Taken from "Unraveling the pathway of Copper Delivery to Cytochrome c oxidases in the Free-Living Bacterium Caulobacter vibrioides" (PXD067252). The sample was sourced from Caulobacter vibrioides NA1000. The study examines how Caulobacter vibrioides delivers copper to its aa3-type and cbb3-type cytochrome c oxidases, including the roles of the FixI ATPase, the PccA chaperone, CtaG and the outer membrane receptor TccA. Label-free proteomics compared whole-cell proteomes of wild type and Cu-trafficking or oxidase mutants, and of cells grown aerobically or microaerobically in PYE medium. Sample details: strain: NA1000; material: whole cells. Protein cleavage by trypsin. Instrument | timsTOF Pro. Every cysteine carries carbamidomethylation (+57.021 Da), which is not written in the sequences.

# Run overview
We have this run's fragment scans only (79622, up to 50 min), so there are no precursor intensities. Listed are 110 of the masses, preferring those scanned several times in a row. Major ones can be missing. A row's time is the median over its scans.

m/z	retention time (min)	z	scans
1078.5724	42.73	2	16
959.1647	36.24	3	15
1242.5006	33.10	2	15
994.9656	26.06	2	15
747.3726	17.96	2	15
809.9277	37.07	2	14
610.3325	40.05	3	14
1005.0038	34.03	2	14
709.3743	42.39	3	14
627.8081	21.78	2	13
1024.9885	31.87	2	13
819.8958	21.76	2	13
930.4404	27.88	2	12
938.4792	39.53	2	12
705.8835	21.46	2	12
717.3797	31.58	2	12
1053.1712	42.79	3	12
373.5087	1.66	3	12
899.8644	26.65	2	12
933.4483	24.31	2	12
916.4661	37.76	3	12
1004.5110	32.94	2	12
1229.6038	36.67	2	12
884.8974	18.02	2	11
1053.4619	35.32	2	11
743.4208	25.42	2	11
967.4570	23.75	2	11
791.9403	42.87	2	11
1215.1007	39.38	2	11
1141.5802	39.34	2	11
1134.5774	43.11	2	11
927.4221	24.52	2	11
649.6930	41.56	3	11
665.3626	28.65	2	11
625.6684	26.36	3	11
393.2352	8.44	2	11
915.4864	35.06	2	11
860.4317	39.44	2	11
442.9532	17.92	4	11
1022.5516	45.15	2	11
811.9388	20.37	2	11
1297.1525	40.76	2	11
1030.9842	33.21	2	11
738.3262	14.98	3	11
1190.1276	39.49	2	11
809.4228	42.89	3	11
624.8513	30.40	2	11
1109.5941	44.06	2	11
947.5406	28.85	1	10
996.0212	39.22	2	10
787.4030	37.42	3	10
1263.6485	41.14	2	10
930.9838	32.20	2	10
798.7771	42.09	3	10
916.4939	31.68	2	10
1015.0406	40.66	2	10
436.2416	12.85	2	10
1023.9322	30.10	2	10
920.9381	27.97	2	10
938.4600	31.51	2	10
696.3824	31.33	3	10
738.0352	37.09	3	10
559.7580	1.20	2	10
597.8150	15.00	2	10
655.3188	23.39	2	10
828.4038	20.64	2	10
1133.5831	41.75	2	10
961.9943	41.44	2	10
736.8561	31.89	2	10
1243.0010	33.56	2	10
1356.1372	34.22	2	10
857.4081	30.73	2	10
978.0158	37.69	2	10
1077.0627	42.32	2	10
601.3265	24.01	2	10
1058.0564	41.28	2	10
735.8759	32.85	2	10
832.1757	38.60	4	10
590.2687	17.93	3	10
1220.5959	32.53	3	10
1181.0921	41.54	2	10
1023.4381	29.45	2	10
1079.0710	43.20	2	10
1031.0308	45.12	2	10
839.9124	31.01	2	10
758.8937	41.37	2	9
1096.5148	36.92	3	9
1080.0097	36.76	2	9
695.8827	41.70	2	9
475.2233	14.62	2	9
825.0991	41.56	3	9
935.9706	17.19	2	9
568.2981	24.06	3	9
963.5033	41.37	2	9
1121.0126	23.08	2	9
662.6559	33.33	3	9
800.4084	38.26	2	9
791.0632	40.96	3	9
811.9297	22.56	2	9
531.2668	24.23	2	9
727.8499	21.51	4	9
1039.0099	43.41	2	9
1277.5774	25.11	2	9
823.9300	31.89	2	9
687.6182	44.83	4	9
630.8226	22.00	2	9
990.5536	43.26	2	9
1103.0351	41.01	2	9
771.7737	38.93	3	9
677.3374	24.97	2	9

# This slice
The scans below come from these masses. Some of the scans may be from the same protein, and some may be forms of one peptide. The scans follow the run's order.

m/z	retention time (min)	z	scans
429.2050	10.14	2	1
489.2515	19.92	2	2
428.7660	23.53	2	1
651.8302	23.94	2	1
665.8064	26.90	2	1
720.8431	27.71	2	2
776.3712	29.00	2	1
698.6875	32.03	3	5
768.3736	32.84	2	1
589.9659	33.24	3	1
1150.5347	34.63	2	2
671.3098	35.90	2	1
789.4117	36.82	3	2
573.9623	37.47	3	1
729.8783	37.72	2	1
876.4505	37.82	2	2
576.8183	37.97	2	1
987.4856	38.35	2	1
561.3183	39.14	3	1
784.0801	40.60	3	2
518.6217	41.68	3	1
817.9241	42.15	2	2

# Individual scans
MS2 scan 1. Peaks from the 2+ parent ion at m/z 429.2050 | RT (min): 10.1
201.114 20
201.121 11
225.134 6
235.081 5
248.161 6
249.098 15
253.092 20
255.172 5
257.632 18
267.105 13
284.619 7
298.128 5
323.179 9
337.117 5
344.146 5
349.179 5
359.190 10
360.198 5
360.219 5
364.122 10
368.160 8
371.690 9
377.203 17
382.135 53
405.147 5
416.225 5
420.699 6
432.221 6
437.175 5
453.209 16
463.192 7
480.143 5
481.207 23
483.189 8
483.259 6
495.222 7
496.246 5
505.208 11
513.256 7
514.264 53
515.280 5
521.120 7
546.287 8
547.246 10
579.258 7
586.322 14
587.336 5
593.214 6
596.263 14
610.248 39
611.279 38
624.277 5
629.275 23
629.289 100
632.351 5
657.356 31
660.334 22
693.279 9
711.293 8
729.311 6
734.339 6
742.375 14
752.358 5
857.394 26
Match: DLDHETK
Posterior probability: 0.99
Could also be: n/a
Protein: TetR-family transcriptional regulator (CCNA_03072, A0A0H3CDV3)
Peak labels: 201.121: a2; 248.161: y2; 253.092: int DH; 257.632: y4++; 344.146: b3; 359.190: y3-H2O; 368.160: int HET; 371.690: y6++; 377.203: y3; 382.135: int DHE; 453.209: a4; 463.192: b4-H2O; 481.207: b4; 495.222: int LDHE; 514.264: y4; 610.248: b5; 611.279: y5-H2O; 629.289: y5; 693.279: b6-H2O; 711.293: b6; 742.375: y6

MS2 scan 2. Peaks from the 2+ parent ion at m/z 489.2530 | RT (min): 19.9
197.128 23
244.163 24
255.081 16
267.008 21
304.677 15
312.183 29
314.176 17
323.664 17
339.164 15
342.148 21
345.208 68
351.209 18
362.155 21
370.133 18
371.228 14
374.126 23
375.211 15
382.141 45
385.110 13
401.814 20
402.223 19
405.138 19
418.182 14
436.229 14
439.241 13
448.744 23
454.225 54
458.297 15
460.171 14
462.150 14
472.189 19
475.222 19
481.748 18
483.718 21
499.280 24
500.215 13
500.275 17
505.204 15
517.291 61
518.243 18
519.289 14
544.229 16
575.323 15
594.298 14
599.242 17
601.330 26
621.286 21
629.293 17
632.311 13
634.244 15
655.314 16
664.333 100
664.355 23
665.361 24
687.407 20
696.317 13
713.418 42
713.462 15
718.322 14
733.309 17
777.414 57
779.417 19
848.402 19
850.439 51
Match: AEIM[Oxidation]EQIK
Posterior probability: 0.98
Could also be: n/a
Protein: UPF0335 protein CCNA_03428 (CCNA_03428, B8H4R9)
Peak labels: 314.176: b3; 323.664: y5-H2O++; 371.228: y3-NH3; 499.280: y4-H2O; 500.275: y4-NH3; 517.291: y4; 664.333: y5; 713.418: y6-CH4SO; 718.322: b6; 777.414: y6

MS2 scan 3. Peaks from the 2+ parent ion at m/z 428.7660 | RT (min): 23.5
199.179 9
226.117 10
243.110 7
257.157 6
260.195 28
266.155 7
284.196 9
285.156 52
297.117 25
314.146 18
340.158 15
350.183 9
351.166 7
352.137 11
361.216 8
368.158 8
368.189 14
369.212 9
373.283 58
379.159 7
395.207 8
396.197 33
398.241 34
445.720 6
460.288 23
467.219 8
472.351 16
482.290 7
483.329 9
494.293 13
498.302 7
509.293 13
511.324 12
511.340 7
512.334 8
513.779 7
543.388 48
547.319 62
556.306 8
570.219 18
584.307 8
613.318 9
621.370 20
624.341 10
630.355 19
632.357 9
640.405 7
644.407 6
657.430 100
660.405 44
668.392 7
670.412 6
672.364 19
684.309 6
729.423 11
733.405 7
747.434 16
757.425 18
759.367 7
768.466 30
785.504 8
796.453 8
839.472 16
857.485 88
Match: AQNAVLLK
Posterior probability: 0.99
Could also be: n/a
Protein: Thiol:disulfide interchange protein DsbD (CCNA_00217, A0A0H3C693)
Peak labels: 260.195: y2; 284.196: int AVL; 285.156: int NAV; 297.117: b3-NH3; 314.146: b3; 368.158: b4-NH3; 373.283: y3; 398.241: int NAVL; 472.351: y4; 543.388: y5; 640.405: y6-NH3; 657.430: y6; 768.466: y7-NH3

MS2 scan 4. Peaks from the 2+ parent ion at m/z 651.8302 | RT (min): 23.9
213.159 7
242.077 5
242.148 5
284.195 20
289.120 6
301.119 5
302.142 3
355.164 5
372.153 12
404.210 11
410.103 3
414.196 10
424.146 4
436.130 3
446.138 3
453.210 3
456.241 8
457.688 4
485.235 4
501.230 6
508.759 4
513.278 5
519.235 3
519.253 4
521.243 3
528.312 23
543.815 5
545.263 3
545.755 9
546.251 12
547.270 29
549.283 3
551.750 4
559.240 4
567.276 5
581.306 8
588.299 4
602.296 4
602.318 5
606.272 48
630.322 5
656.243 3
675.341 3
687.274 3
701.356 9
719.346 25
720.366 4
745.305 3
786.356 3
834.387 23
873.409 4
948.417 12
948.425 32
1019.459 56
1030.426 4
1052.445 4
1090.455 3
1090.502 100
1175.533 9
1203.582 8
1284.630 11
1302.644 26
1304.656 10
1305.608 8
Match: not identified

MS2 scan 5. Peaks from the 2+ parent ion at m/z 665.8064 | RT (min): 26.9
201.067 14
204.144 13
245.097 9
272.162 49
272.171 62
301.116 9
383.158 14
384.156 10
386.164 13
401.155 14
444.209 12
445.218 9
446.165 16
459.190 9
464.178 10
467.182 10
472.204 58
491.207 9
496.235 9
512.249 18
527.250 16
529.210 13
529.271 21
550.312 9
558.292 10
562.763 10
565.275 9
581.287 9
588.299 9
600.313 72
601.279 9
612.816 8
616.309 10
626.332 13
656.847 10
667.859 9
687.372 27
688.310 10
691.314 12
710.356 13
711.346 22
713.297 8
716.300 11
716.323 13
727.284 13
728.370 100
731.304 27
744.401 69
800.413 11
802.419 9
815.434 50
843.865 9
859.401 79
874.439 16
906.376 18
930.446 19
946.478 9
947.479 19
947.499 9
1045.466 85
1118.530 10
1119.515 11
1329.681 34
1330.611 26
Match: N[Deamidated]GIDAMQAQEPR
Posterior probability: 0.98
Could also be: n/a
Protein: Sensor protein FixL (fixL, A0A0H3C7U2)
Peak labels: 272.171: y2; 383.158: b4-H2O; 444.209: a5; 472.204: b5; 512.249: y4-NH3; 529.271: y4; 600.313: y5; 710.356: y6-H2O; 711.346: y6-NH3; 713.297: b7-H2O; 728.370: y6; 731.304: b7; 859.401: y7; 930.446: y8; 1045.466: y9; 1330.611: p

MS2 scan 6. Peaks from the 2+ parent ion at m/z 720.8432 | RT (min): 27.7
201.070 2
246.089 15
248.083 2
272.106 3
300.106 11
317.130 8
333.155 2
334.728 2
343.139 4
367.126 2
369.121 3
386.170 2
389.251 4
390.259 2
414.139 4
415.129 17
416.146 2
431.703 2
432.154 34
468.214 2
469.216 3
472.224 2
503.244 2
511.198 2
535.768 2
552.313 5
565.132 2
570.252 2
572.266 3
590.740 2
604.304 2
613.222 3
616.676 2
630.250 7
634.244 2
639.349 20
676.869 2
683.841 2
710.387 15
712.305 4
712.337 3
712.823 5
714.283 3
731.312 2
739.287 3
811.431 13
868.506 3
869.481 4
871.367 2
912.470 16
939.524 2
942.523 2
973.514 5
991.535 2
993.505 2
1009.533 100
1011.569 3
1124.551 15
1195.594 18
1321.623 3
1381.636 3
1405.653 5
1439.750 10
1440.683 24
Match: MNADPTTASYTIR
Posterior probability: 0.99
Could also be: n/a
Protein: GCN5-related N-acetyltransferase (CCNA_02154, A0A0H3C8C5)
Peak labels: 246.089: b2; 300.106: b3-NH3; 317.130: b3; 389.251: y3; 414.139: b4-H2O; 415.129: b4-NH3; 432.154: b4; 511.198: b5-H2O; 552.313: y4; 613.222: b6-NH3; 630.250: b6; 639.349: y5; 710.387: y6; 712.337: p-NH3++; 714.283: b7-NH3; 731.312: b7; 811.431: y7; 871.367: b9-H2O; 912.470: y8; 991.535: y9-H2O; 1009.533: y9; 1124.551: y10; 1195.594: y11; 1440.683: p

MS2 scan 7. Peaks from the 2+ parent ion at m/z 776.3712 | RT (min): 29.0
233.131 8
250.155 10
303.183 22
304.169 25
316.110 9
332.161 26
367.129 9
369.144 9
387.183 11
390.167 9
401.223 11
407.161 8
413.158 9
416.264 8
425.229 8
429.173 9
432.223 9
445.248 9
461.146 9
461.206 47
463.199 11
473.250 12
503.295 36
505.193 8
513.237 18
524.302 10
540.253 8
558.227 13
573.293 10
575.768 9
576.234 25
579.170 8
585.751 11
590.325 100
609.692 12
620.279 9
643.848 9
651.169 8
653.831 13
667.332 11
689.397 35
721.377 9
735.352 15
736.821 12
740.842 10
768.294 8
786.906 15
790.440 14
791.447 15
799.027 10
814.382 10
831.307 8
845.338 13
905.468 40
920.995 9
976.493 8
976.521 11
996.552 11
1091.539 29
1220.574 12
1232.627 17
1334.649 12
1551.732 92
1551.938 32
Match: AM[Oxidation]IEDADTVSSLGAR
Posterior probability: 0.99
Could also be: n/a
Protein: GCN5-related N-acetyltransferase (CCNA_02154, A0A0H3C8C5)
Peak labels: 303.183: y3; 304.169: a3; 332.161: b3; 390.167: int M[Oxidation]IE; 416.264: y4; 461.206: b4; 503.295: y5; 505.193: int M[Oxidation]IED; 558.227: b5-H2O; 573.293: y6-NH3; 576.234: b5; 590.325: y6; 667.332: y13++; 689.397: y7; 740.842: y14++; 790.440: y8; 845.338: b8-H2O; 905.468: y9; 976.493: y10; 1091.539: y11; 1220.574: y12; 1551.732: p

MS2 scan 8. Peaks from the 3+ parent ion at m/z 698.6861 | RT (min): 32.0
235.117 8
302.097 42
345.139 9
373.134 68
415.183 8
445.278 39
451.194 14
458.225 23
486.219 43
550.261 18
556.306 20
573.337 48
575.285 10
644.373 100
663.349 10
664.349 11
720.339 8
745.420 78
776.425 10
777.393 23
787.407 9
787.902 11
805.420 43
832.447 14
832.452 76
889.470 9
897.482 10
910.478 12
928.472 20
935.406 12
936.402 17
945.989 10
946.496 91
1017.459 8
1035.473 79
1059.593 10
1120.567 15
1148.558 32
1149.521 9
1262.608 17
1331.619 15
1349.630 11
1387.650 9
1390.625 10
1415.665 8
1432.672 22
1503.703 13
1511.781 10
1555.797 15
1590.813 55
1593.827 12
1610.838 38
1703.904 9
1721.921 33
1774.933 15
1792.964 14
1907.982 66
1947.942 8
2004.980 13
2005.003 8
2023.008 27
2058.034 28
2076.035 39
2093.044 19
Match: ADDAIPHTDVLNSTAQGQLK
Posterior probability: 0.99
Could also be: n/a
Protein: UPF0335 protein CCNA_03428 (CCNA_03428, B8H4R9)
Peak labels: 235.117: int PH; 302.097: b3; 345.139: a4; 373.134: b4; 415.183: int DDAI; 445.278: y4; 451.194: int PHTD; 458.225: a5; 486.219: b5; 550.261: int PHTDV; 556.306: y5-NH3; 573.337: y5; 644.373: y6; 663.349: int PHTDVL; 720.339: b7; 745.420: y7; 832.452: y8; 936.402: b9; 945.989: y18-NH3++; 946.496: y9; 1017.459: b10-H2O; 1035.473: b10; 1120.567: a11; 1148.558: b11; 1262.608: b12; 1331.619: b13-H2O; 1349.630: b13; 1432.672: b14-H2O; 1503.703: b15-H2O; 1511.781: y14; 1590.813: y15-H2O; 1703.904: y16-H2O; 1721.921: y16; 1774.933: y17-H2O; 1792.964: y17; 1907.982: y18; 1947.942: b19; 2005.003: y19-H2O; 2023.008: y19

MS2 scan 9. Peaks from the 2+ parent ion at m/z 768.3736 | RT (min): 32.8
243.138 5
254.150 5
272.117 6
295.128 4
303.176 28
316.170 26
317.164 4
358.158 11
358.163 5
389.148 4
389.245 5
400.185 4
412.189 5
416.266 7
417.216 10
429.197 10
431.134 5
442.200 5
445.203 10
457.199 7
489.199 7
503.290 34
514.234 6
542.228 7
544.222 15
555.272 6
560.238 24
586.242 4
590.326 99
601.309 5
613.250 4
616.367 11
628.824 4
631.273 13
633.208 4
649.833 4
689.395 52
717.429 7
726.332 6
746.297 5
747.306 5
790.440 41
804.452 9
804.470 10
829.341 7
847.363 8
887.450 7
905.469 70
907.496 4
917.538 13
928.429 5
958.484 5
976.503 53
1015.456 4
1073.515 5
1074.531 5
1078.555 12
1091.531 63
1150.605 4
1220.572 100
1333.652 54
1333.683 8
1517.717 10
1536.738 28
Relative to scan 7, this peptide measures about 16.00 Da lighter. The peaks in common include scan 7's y5, y6, y7, y8, y9, y10, y11 and y12. Moved by the same mass: that scan's b3 to 316.170, b5 to 560.238.
Match: AMIEDADTVSSLGAR
Posterior probability: 0.99
Could also be: n/a
Protein: GCN5-related N-acetyltransferase (CCNA_02154, A0A0H3C8C5)
Peak labels: 303.176: y3; 316.170: b3; 358.163: int IED; 416.266: y4; 429.197: int IEDA; 489.199: int MIED; 503.290: y5; 542.228: b5-H2O; 560.238: b5; 590.326: y6; 631.273: b6; 689.395: y7; 746.297: b7; 790.440: y8; 829.341: b8-H2O; 847.363: b8; 887.450: y9-H2O; 905.469: y9; 958.484: y10-H2O; 976.503: y10; 1015.456: b10-H2O; 1073.515: y11-H2O; 1091.531: y11; 1220.572: y12; 1333.652: y13

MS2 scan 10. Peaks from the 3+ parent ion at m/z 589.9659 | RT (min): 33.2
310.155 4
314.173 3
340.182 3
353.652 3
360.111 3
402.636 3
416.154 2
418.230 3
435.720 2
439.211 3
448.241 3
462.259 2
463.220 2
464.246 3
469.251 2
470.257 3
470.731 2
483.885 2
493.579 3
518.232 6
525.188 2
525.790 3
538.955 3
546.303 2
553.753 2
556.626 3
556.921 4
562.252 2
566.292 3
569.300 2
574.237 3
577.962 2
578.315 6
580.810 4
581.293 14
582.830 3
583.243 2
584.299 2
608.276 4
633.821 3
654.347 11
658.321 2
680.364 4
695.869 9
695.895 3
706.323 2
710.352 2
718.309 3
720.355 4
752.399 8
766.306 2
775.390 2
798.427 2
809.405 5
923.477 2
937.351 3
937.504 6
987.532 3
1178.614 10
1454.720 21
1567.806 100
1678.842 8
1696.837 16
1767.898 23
Compared with scan 2, the neutral mass is about 790.38 Da heavier. Recurring here: scan 2's b3 and b6. Moved by the same mass: scan 2's y5 to 1454.720 (y12 here), y6 to 1567.806 (y13 here).
Match: AEIM[Oxidation]EQIKEVYAEAK
Posterior probability: 0.99
Could also be: n/a
Protein: UPF0335 protein CCNA_03428 (CCNA_03428, B8H4R9)
Peak labels: 314.173: b3; 418.230: y4; 463.220: int EVYA; 469.251: y8++; 518.232: int IM[Oxidation]EQ; 525.790: y9++; 566.292: y14+++; 581.293: y5; 584.299: p-NH3+++; 654.347: y11++; 680.364: y6; 718.309: b6; 809.405: y7; 937.504: y8; 1454.720: y12; 1567.806: y13; 1678.842: y14-H2O; 1696.837: y14; 1767.898: p

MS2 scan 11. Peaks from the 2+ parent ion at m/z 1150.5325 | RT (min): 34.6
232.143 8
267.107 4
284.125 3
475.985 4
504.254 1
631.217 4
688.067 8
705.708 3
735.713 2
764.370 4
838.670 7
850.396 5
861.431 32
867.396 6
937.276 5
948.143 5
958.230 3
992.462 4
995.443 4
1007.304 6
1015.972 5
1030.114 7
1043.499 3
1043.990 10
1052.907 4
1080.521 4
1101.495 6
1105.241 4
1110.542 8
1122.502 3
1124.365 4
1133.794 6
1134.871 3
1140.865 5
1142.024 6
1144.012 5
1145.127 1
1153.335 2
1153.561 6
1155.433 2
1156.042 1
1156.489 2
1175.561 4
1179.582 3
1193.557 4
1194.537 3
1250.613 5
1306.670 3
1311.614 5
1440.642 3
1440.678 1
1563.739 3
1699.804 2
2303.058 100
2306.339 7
Match: VDGDITHEQLAMEPGAEFQGR
Posterior probability: 0.90
Could also be: n/a
Protein: Bactofilin B BacB (bacB, A0A0H3CDZ6)
Peak labels: 232.143: y2; 284.125: int EPG; 764.370: y7; 850.396: y15++; 861.431: y8; 867.396: b8; 995.443: b9; 1043.499: y19++; 1142.024: p-NH3++; 1179.582: b11; 1699.804: y15

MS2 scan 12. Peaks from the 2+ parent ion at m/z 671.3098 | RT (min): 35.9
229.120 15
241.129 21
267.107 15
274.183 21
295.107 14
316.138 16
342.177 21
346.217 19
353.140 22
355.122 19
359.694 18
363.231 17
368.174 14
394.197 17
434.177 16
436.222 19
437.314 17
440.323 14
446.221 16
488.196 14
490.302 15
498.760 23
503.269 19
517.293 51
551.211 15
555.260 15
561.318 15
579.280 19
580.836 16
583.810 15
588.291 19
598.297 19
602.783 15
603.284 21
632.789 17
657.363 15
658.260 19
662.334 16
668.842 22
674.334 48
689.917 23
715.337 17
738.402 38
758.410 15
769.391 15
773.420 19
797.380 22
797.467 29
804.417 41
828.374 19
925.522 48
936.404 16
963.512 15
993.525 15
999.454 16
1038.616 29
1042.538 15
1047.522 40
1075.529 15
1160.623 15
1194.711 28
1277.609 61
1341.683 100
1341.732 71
Match: M[Oxidation]FGWSEAEAIGK
Posterior probability: 0.90
Could also be: n/a
Protein: Sensor protein FixL (fixL, A0A0H3C7U2)
Peak labels: 295.107: b2; 394.197: y8-NH3++; 517.293: y5; 804.417: y8; 1047.522: y10

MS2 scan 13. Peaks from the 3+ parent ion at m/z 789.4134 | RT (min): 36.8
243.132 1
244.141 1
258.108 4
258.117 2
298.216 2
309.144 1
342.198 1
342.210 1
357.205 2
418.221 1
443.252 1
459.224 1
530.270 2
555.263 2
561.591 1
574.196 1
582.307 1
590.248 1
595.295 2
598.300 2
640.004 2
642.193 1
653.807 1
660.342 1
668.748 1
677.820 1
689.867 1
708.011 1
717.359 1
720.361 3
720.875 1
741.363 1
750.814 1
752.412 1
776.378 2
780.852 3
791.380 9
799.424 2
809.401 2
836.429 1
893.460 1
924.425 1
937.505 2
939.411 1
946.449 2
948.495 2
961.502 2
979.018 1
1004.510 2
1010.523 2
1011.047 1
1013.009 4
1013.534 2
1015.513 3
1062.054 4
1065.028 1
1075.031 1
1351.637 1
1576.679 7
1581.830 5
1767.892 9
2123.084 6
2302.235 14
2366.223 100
Match: LEVEKAEIM[Oxidation]EQIKEVYAEAK
Posterior probability: 0.99
Could also be: n/a
Protein: UPF0335 protein CCNA_03428 (CCNA_03428, B8H4R9)
Peak labels: 243.132: b2; 342.198: b3; 530.270: b9++; 582.307: b5-NH3; 791.380: y7-H2O; 799.424: b7; 809.401: y7; 893.460: b15++; 937.505: y8; 948.495: y16++; 1004.510: y17-NH3++; 1010.523: b17++; 1013.009: y17++; 1075.031: b18++; 1767.892: y15

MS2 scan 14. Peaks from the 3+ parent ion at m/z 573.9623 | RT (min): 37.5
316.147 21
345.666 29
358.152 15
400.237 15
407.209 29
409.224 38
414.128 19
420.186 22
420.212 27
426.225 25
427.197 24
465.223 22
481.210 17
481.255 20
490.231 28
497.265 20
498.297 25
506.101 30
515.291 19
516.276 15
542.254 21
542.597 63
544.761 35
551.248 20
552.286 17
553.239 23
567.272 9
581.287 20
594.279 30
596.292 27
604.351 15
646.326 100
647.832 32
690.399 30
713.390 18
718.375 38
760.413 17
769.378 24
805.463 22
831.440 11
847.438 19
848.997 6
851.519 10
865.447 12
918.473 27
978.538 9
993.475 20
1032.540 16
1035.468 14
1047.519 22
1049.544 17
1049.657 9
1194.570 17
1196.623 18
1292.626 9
Match: LSDLPFEASIHTYAR
Posterior probability: 0.99
Could also be: n/a
Protein: TetR-family transcriptional regulator (CCNA_03072, A0A0H3CDV3)
Peak labels: 316.147: b3; 409.224: y3; 646.326: y11++; 760.413: y6; 847.438: y7; 918.473: y8; 1047.519: y9; 1194.570: y10

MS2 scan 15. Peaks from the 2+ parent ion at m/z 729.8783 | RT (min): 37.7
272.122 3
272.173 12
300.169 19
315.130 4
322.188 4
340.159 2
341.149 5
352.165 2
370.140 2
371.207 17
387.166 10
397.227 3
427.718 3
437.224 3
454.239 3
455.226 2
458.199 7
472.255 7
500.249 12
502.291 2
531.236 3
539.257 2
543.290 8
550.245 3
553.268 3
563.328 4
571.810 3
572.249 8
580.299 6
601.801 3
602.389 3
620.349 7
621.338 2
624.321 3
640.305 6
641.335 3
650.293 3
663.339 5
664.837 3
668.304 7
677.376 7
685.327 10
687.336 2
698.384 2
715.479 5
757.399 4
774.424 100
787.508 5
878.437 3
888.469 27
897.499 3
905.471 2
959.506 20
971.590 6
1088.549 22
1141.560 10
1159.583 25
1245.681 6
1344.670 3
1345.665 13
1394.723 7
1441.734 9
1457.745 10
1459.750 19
Match: IWAEANPGGGALFR
Posterior probability: 0.99
Could also be: n/a
Protein: Sensor protein FixL (fixL, A0A0H3C7U2)
Peak labels: 272.122: int AEA; 272.173: a2; 300.169: b2; 315.130: int EAN; 322.188: y2; 340.159: int ANPG; 371.207: b3; 387.166: int WAE; 458.199: int WAEA; 472.255: a4; 500.249: b4; 553.268: b5-H2O; 563.328: y5; 580.299: y12++; 620.349: y6; 668.304: b6-NH3; 677.376: y7; 685.327: b6; 757.399: y8-NH3; 774.424: y8; 888.469: y9; 959.506: y10; 1088.549: y11; 1141.560: y12-H2O; 1159.583: y12; 1345.665: y13

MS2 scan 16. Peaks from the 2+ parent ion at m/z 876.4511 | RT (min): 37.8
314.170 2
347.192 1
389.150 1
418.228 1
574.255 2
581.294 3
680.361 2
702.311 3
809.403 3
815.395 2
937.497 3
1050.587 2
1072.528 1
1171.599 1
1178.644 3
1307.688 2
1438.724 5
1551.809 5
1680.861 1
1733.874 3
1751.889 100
Against scan 10, the neutral mass is about 15.99 Da lighter. Shared peaks include scan 10's b3, y4, y5, y6, y7 and y8. Shifted by that mass: that scan's b6 to 702.311, y12 to 1438.724, y13 to 1551.809, y14 to 1680.861.
Match: AEIMEQIKEVYAEAK
Posterior probability: 0.99
Could also be: n/a
Protein: UPF0335 protein CCNA_03428 (CCNA_03428, B8H4R9)
Peak labels: 314.170: b3; 347.192: y3; 389.150: int MEQ; 418.228: y4; 574.255: b5; 581.294: y5; 680.361: y6; 702.311: b6; 809.403: y7; 815.395: b7; 937.497: y8; 1050.587: y9; 1072.528: b9; 1171.599: b10; 1178.644: y10; 1307.688: y11; 1438.724: y12; 1551.809: y13; 1680.861: y14; 1751.889: p

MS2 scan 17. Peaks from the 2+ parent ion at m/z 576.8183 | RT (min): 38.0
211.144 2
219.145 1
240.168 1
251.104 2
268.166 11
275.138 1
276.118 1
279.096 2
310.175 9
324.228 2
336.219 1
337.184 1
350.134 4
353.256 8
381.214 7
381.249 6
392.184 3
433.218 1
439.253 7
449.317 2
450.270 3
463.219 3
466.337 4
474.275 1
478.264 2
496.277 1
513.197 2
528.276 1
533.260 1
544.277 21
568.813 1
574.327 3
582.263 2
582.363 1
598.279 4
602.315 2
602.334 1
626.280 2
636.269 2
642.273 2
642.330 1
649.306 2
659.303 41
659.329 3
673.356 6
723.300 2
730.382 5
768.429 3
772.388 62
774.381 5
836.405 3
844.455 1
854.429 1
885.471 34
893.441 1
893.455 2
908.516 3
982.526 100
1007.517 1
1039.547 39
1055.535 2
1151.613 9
Match: LGPLLDYAYK
Posterior probability: 0.99
Could also be: n/a
Protein: Thiol:disulfide interchange protein DsbD (CCNA_00217, A0A0H3C693)
Peak labels: 211.144: int PL; 240.168: a3; 251.104: int DY-CO; 268.166: b3; 279.096: int DY; 310.175: y2; 324.228: int PLL; 350.134: int DYA; 353.256: a4; 381.214: y3; 381.249: b4; 392.184: int LDY; 439.253: int PLLD; 463.219: int LDYA; 513.197: int DYAY; 544.277: y4; 602.315: int PLLDY; 642.273: y5-NH3; 659.303: y5; 673.356: int PLLDYA; 772.388: y6; 885.471: y7; 982.526: y8; 1039.547: y9

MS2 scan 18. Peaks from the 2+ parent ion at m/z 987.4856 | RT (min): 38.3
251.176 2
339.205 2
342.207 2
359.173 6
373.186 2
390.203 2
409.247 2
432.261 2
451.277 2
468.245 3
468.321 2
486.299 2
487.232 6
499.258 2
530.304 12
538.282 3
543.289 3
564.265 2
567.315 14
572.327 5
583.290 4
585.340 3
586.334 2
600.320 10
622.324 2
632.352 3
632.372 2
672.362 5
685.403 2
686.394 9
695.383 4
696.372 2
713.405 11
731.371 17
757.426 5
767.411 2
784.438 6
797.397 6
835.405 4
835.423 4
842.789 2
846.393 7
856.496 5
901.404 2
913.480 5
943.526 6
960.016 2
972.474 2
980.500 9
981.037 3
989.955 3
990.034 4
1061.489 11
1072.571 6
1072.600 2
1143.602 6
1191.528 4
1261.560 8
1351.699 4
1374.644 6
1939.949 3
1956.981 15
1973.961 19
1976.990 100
Match: MNLQLLAESQDPSDAVSR
Posterior probability: 0.99
Could also be: n/a
Protein: Hydrolase, nudix family (CCNA_02407, A0A0H3CAK3)
Peak labels: 359.173: b3; 432.261: y4; 468.321: int LQLL; 487.232: b4; 583.290: b5-NH3; 600.320: b5; 685.403: a6; 695.383: b6-H2O; 696.372: b6-NH3; 713.405: b6; 731.371: y7; 767.411: b7-NH3; 784.438: b7; 846.393: y8; 913.480: b8; 1061.489: y10; 1261.560: y12; 1374.644: y13; 1973.961: p

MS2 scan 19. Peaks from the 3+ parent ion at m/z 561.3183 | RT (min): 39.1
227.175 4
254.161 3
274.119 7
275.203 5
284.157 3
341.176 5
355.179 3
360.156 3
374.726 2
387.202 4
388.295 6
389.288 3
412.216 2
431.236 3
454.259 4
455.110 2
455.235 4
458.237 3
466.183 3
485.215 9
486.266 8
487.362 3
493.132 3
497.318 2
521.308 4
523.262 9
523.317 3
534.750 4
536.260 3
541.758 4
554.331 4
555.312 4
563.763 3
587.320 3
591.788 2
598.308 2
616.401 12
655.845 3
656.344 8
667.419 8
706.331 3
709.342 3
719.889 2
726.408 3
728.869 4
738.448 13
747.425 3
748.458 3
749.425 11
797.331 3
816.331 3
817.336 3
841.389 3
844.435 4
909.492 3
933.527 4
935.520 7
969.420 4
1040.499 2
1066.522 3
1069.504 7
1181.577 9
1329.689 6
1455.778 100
Match: LLPRPGDWMEVLKK
Posterior probability: 0.99
Could also be: n/a
Protein: Thiol:disulfide interchange protein DsbD (CCNA_00217, A0A0H3C693)
Peak labels: 227.175: b2; 254.161: int PR; 275.203: y2; 360.156: int MEV; 388.295: y3; 487.362: y4; 523.262: int PRPGD; 555.312: p-H2O+++; 598.308: b10++; 616.401: y5; 709.342: int PRPGDW; 719.889: y12-NH3++; 749.425: b7; 933.527: y7; 935.520: b8; 1455.778: y12

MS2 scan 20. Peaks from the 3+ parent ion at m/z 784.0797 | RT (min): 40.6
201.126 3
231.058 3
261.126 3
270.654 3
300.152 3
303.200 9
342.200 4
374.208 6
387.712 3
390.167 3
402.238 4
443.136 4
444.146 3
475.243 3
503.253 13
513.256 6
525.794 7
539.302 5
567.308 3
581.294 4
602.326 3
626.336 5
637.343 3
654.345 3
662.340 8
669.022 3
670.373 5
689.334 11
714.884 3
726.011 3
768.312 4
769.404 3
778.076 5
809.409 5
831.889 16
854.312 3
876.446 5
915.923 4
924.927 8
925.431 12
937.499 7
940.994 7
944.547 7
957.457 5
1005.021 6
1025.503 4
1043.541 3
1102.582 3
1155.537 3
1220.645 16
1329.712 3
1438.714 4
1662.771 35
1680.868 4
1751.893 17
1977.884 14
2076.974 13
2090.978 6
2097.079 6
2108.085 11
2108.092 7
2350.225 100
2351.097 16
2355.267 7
Compared with scan 13, the neutral mass is about 16.00 Da lighter. Recurring here: scan 13's b3, y7 and y8. Shifted by that mass, divided by the ion's charge: that scan's y15 to 1751.893, y17++ to 1005.021.
Match: LEVEKAEIMEQIKEVYAEAK
Posterior probability: 0.99
Could also be: n/a
Protein: UPF0335 protein CCNA_03428 (CCNA_03428, B8H4R9)
Peak labels: 201.126: y2-NH3; 342.200: b3; 525.794: y9++; 581.294: y5; 654.345: y11++; 662.340: y6-H2O; 670.373: b6; 778.076: p-H2O+++; 809.409: y7; 876.446: y15++; 937.499: y8; 1005.021: y17++; 1043.541: b9; 1102.582: b19++; 1155.537: b10-NH3; 1438.714: y12; 1680.868: y14; 1751.893: y15; 2108.092: y18; 2350.225: p

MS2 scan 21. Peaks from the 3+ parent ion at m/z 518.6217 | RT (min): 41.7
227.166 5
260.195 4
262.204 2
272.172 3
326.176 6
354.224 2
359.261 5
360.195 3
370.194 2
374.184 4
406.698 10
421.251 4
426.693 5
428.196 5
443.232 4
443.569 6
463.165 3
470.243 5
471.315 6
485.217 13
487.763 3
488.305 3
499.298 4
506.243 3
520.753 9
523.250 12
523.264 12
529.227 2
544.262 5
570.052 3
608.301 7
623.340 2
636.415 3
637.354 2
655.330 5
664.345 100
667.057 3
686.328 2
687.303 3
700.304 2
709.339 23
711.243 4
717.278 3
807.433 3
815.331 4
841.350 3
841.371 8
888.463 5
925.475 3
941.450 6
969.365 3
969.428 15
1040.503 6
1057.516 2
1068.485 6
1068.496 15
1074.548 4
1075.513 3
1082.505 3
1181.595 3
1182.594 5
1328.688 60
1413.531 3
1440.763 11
Match: LLPRPGDWMEVLK
Posterior probability: 0.99
Could also be: n/a
Protein: Thiol:disulfide interchange protein DsbD (CCNA_00217, A0A0H3C693)
Peak labels: 260.195: y2; 359.261: y3; 443.232: y11+++; 443.569: y11+++ M+1; 488.305: y4; 523.264: int PRPGD; 655.330: y11-H2O++; 664.345: y11++; 709.339: int PRPGDW; 1057.516: y9-NH3; 1440.763: y12

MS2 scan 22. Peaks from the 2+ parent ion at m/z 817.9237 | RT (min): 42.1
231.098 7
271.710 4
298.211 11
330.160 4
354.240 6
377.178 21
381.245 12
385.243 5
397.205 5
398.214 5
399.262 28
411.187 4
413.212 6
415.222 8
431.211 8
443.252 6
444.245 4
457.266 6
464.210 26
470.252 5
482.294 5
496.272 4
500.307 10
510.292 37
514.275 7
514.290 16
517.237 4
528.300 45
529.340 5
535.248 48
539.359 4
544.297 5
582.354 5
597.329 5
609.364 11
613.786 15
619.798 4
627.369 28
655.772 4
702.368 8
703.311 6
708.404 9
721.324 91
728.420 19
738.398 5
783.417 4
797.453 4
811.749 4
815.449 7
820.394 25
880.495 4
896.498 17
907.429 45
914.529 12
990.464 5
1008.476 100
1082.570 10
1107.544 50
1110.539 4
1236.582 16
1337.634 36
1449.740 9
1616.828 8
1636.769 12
Match: ALITEVTSVWASSDR
Posterior probability: 0.99
Could also be: n/a
Protein: Uncharacterized protein (CCNA_03789, A0A0H3CG11)
Peak labels: 231.098: int TE; 298.211: b3; 377.178: y3; 381.245: b4-H2O; 399.262: b4; 431.211: int TEVT; 443.252: int ITEV; 457.266: int LITE; 464.210: y4; 500.307: a5; 510.292: b5-H2O; 517.237: y5-H2O; 528.300: b5; 535.248: y5; 609.364: b6-H2O; 627.369: b6; 703.311: y6-H2O; 721.324: y6; 728.420: b7; 815.449: b8; 820.394: y7; 896.498: b9-H2O; 907.429: y8; 914.529: b9; 990.464: y9-H2O; 1008.476: y9; 1107.544: y10; 1236.582: y11; 1337.634: y12

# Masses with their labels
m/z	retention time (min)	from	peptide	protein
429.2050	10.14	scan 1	DLDHETK	TetR-family transcriptional regulator (A0A0H3CDV3)
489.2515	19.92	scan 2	AEIM[Oxidation]EQIK	CCNA_03428
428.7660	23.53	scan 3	AQNAVLLK	Thiol:disulfide interchange protein DsbD (A0A0H3C693)
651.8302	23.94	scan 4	unlabelled	-
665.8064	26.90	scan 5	N[Deamidated]GIDAMQAQEPR	fixL
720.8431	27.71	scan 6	MNADPTTASYTIR	GCN5-related N-acetyltransferase (A0A0H3C8C5)
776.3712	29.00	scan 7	AM[Oxidation]IEDADTVSSLGAR	GCN5-related N-acetyltransferase (A0A0H3C8C5)
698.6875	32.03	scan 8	ADDAIPHTDVLNSTAQGQLK	CCNA_03428
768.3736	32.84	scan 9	AMIEDADTVSSLGAR	GCN5-related N-acetyltransferase (A0A0H3C8C5)
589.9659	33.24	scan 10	AEIM[Oxidation]EQIKEVYAEAK	CCNA_03428
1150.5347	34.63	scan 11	VDGDITHEQLAMEPGAEFQGR	bacB
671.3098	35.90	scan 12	M[Oxidation]FGWSEAEAIGK	fixL
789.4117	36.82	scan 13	LEVEKAEIM[Oxidation]EQIKEVYAEAK	CCNA_03428
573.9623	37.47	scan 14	LSDLPFEASIHTYAR	TetR-family transcriptional regulator (A0A0H3CDV3)
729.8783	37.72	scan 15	IWAEANPGGGALFR	fixL
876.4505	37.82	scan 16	AEIMEQIKEVYAEAK	CCNA_03428
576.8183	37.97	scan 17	LGPLLDYAYK	Thiol:disulfide interchange protein DsbD (A0A0H3C693)
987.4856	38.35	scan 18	MNLQLLAESQDPSDAVSR	Hydrolase, nudix family (A0A0H3CAK3)
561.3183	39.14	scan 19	LLPRPGDWMEVLKK	Thiol:disulfide interchange protein DsbD (A0A0H3C693)
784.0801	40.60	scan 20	LEVEKAEIMEQIKEVYAEAK	CCNA_03428
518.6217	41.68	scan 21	LLPRPGDWMEVLK	Thiol:disulfide interchange protein DsbD (A0A0H3C693)
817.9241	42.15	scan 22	ALITEVTSVWASSDR	Uncharacterized protein (A0A0H3CG11)

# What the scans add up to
- Scans 1 and 14: 2 peptides of TetR-family transcriptional regulator (CCNA_03072, A0A0H3CDV3). These scans cover residues 12-18 and 85-99 of its 234 residues.
- Scans 2, 8, 10, 13, 16 and 20: 4 peptides of UPF0335 protein CCNA_03428 (CCNA_03428, B8H4R9). These scans cover residues 2-21 and 30-49 of its 89 residues.
- Scans 3, 17, 19 and 21: 4 peptides of Thiol:disulfide interchange protein DsbD (CCNA_00217, A0A0H3C693). These scans cover residues 102-111, 491-504 and 653-660 of its 716 residues.
- Scans 5, 12 and 15: 3 peptides of Sensor protein FixL (fixL, A0A0H3C7U2). These scans cover residues 155-166, 388-399 and 464-477 of its 495 residues.
- Scans 6, 7 and 9: 2 peptides of GCN5-related N-acetyltransferase (CCNA_02154, A0A0H3C8C5). These scans cover residues 1-13 and 15-29 of its 178 residues.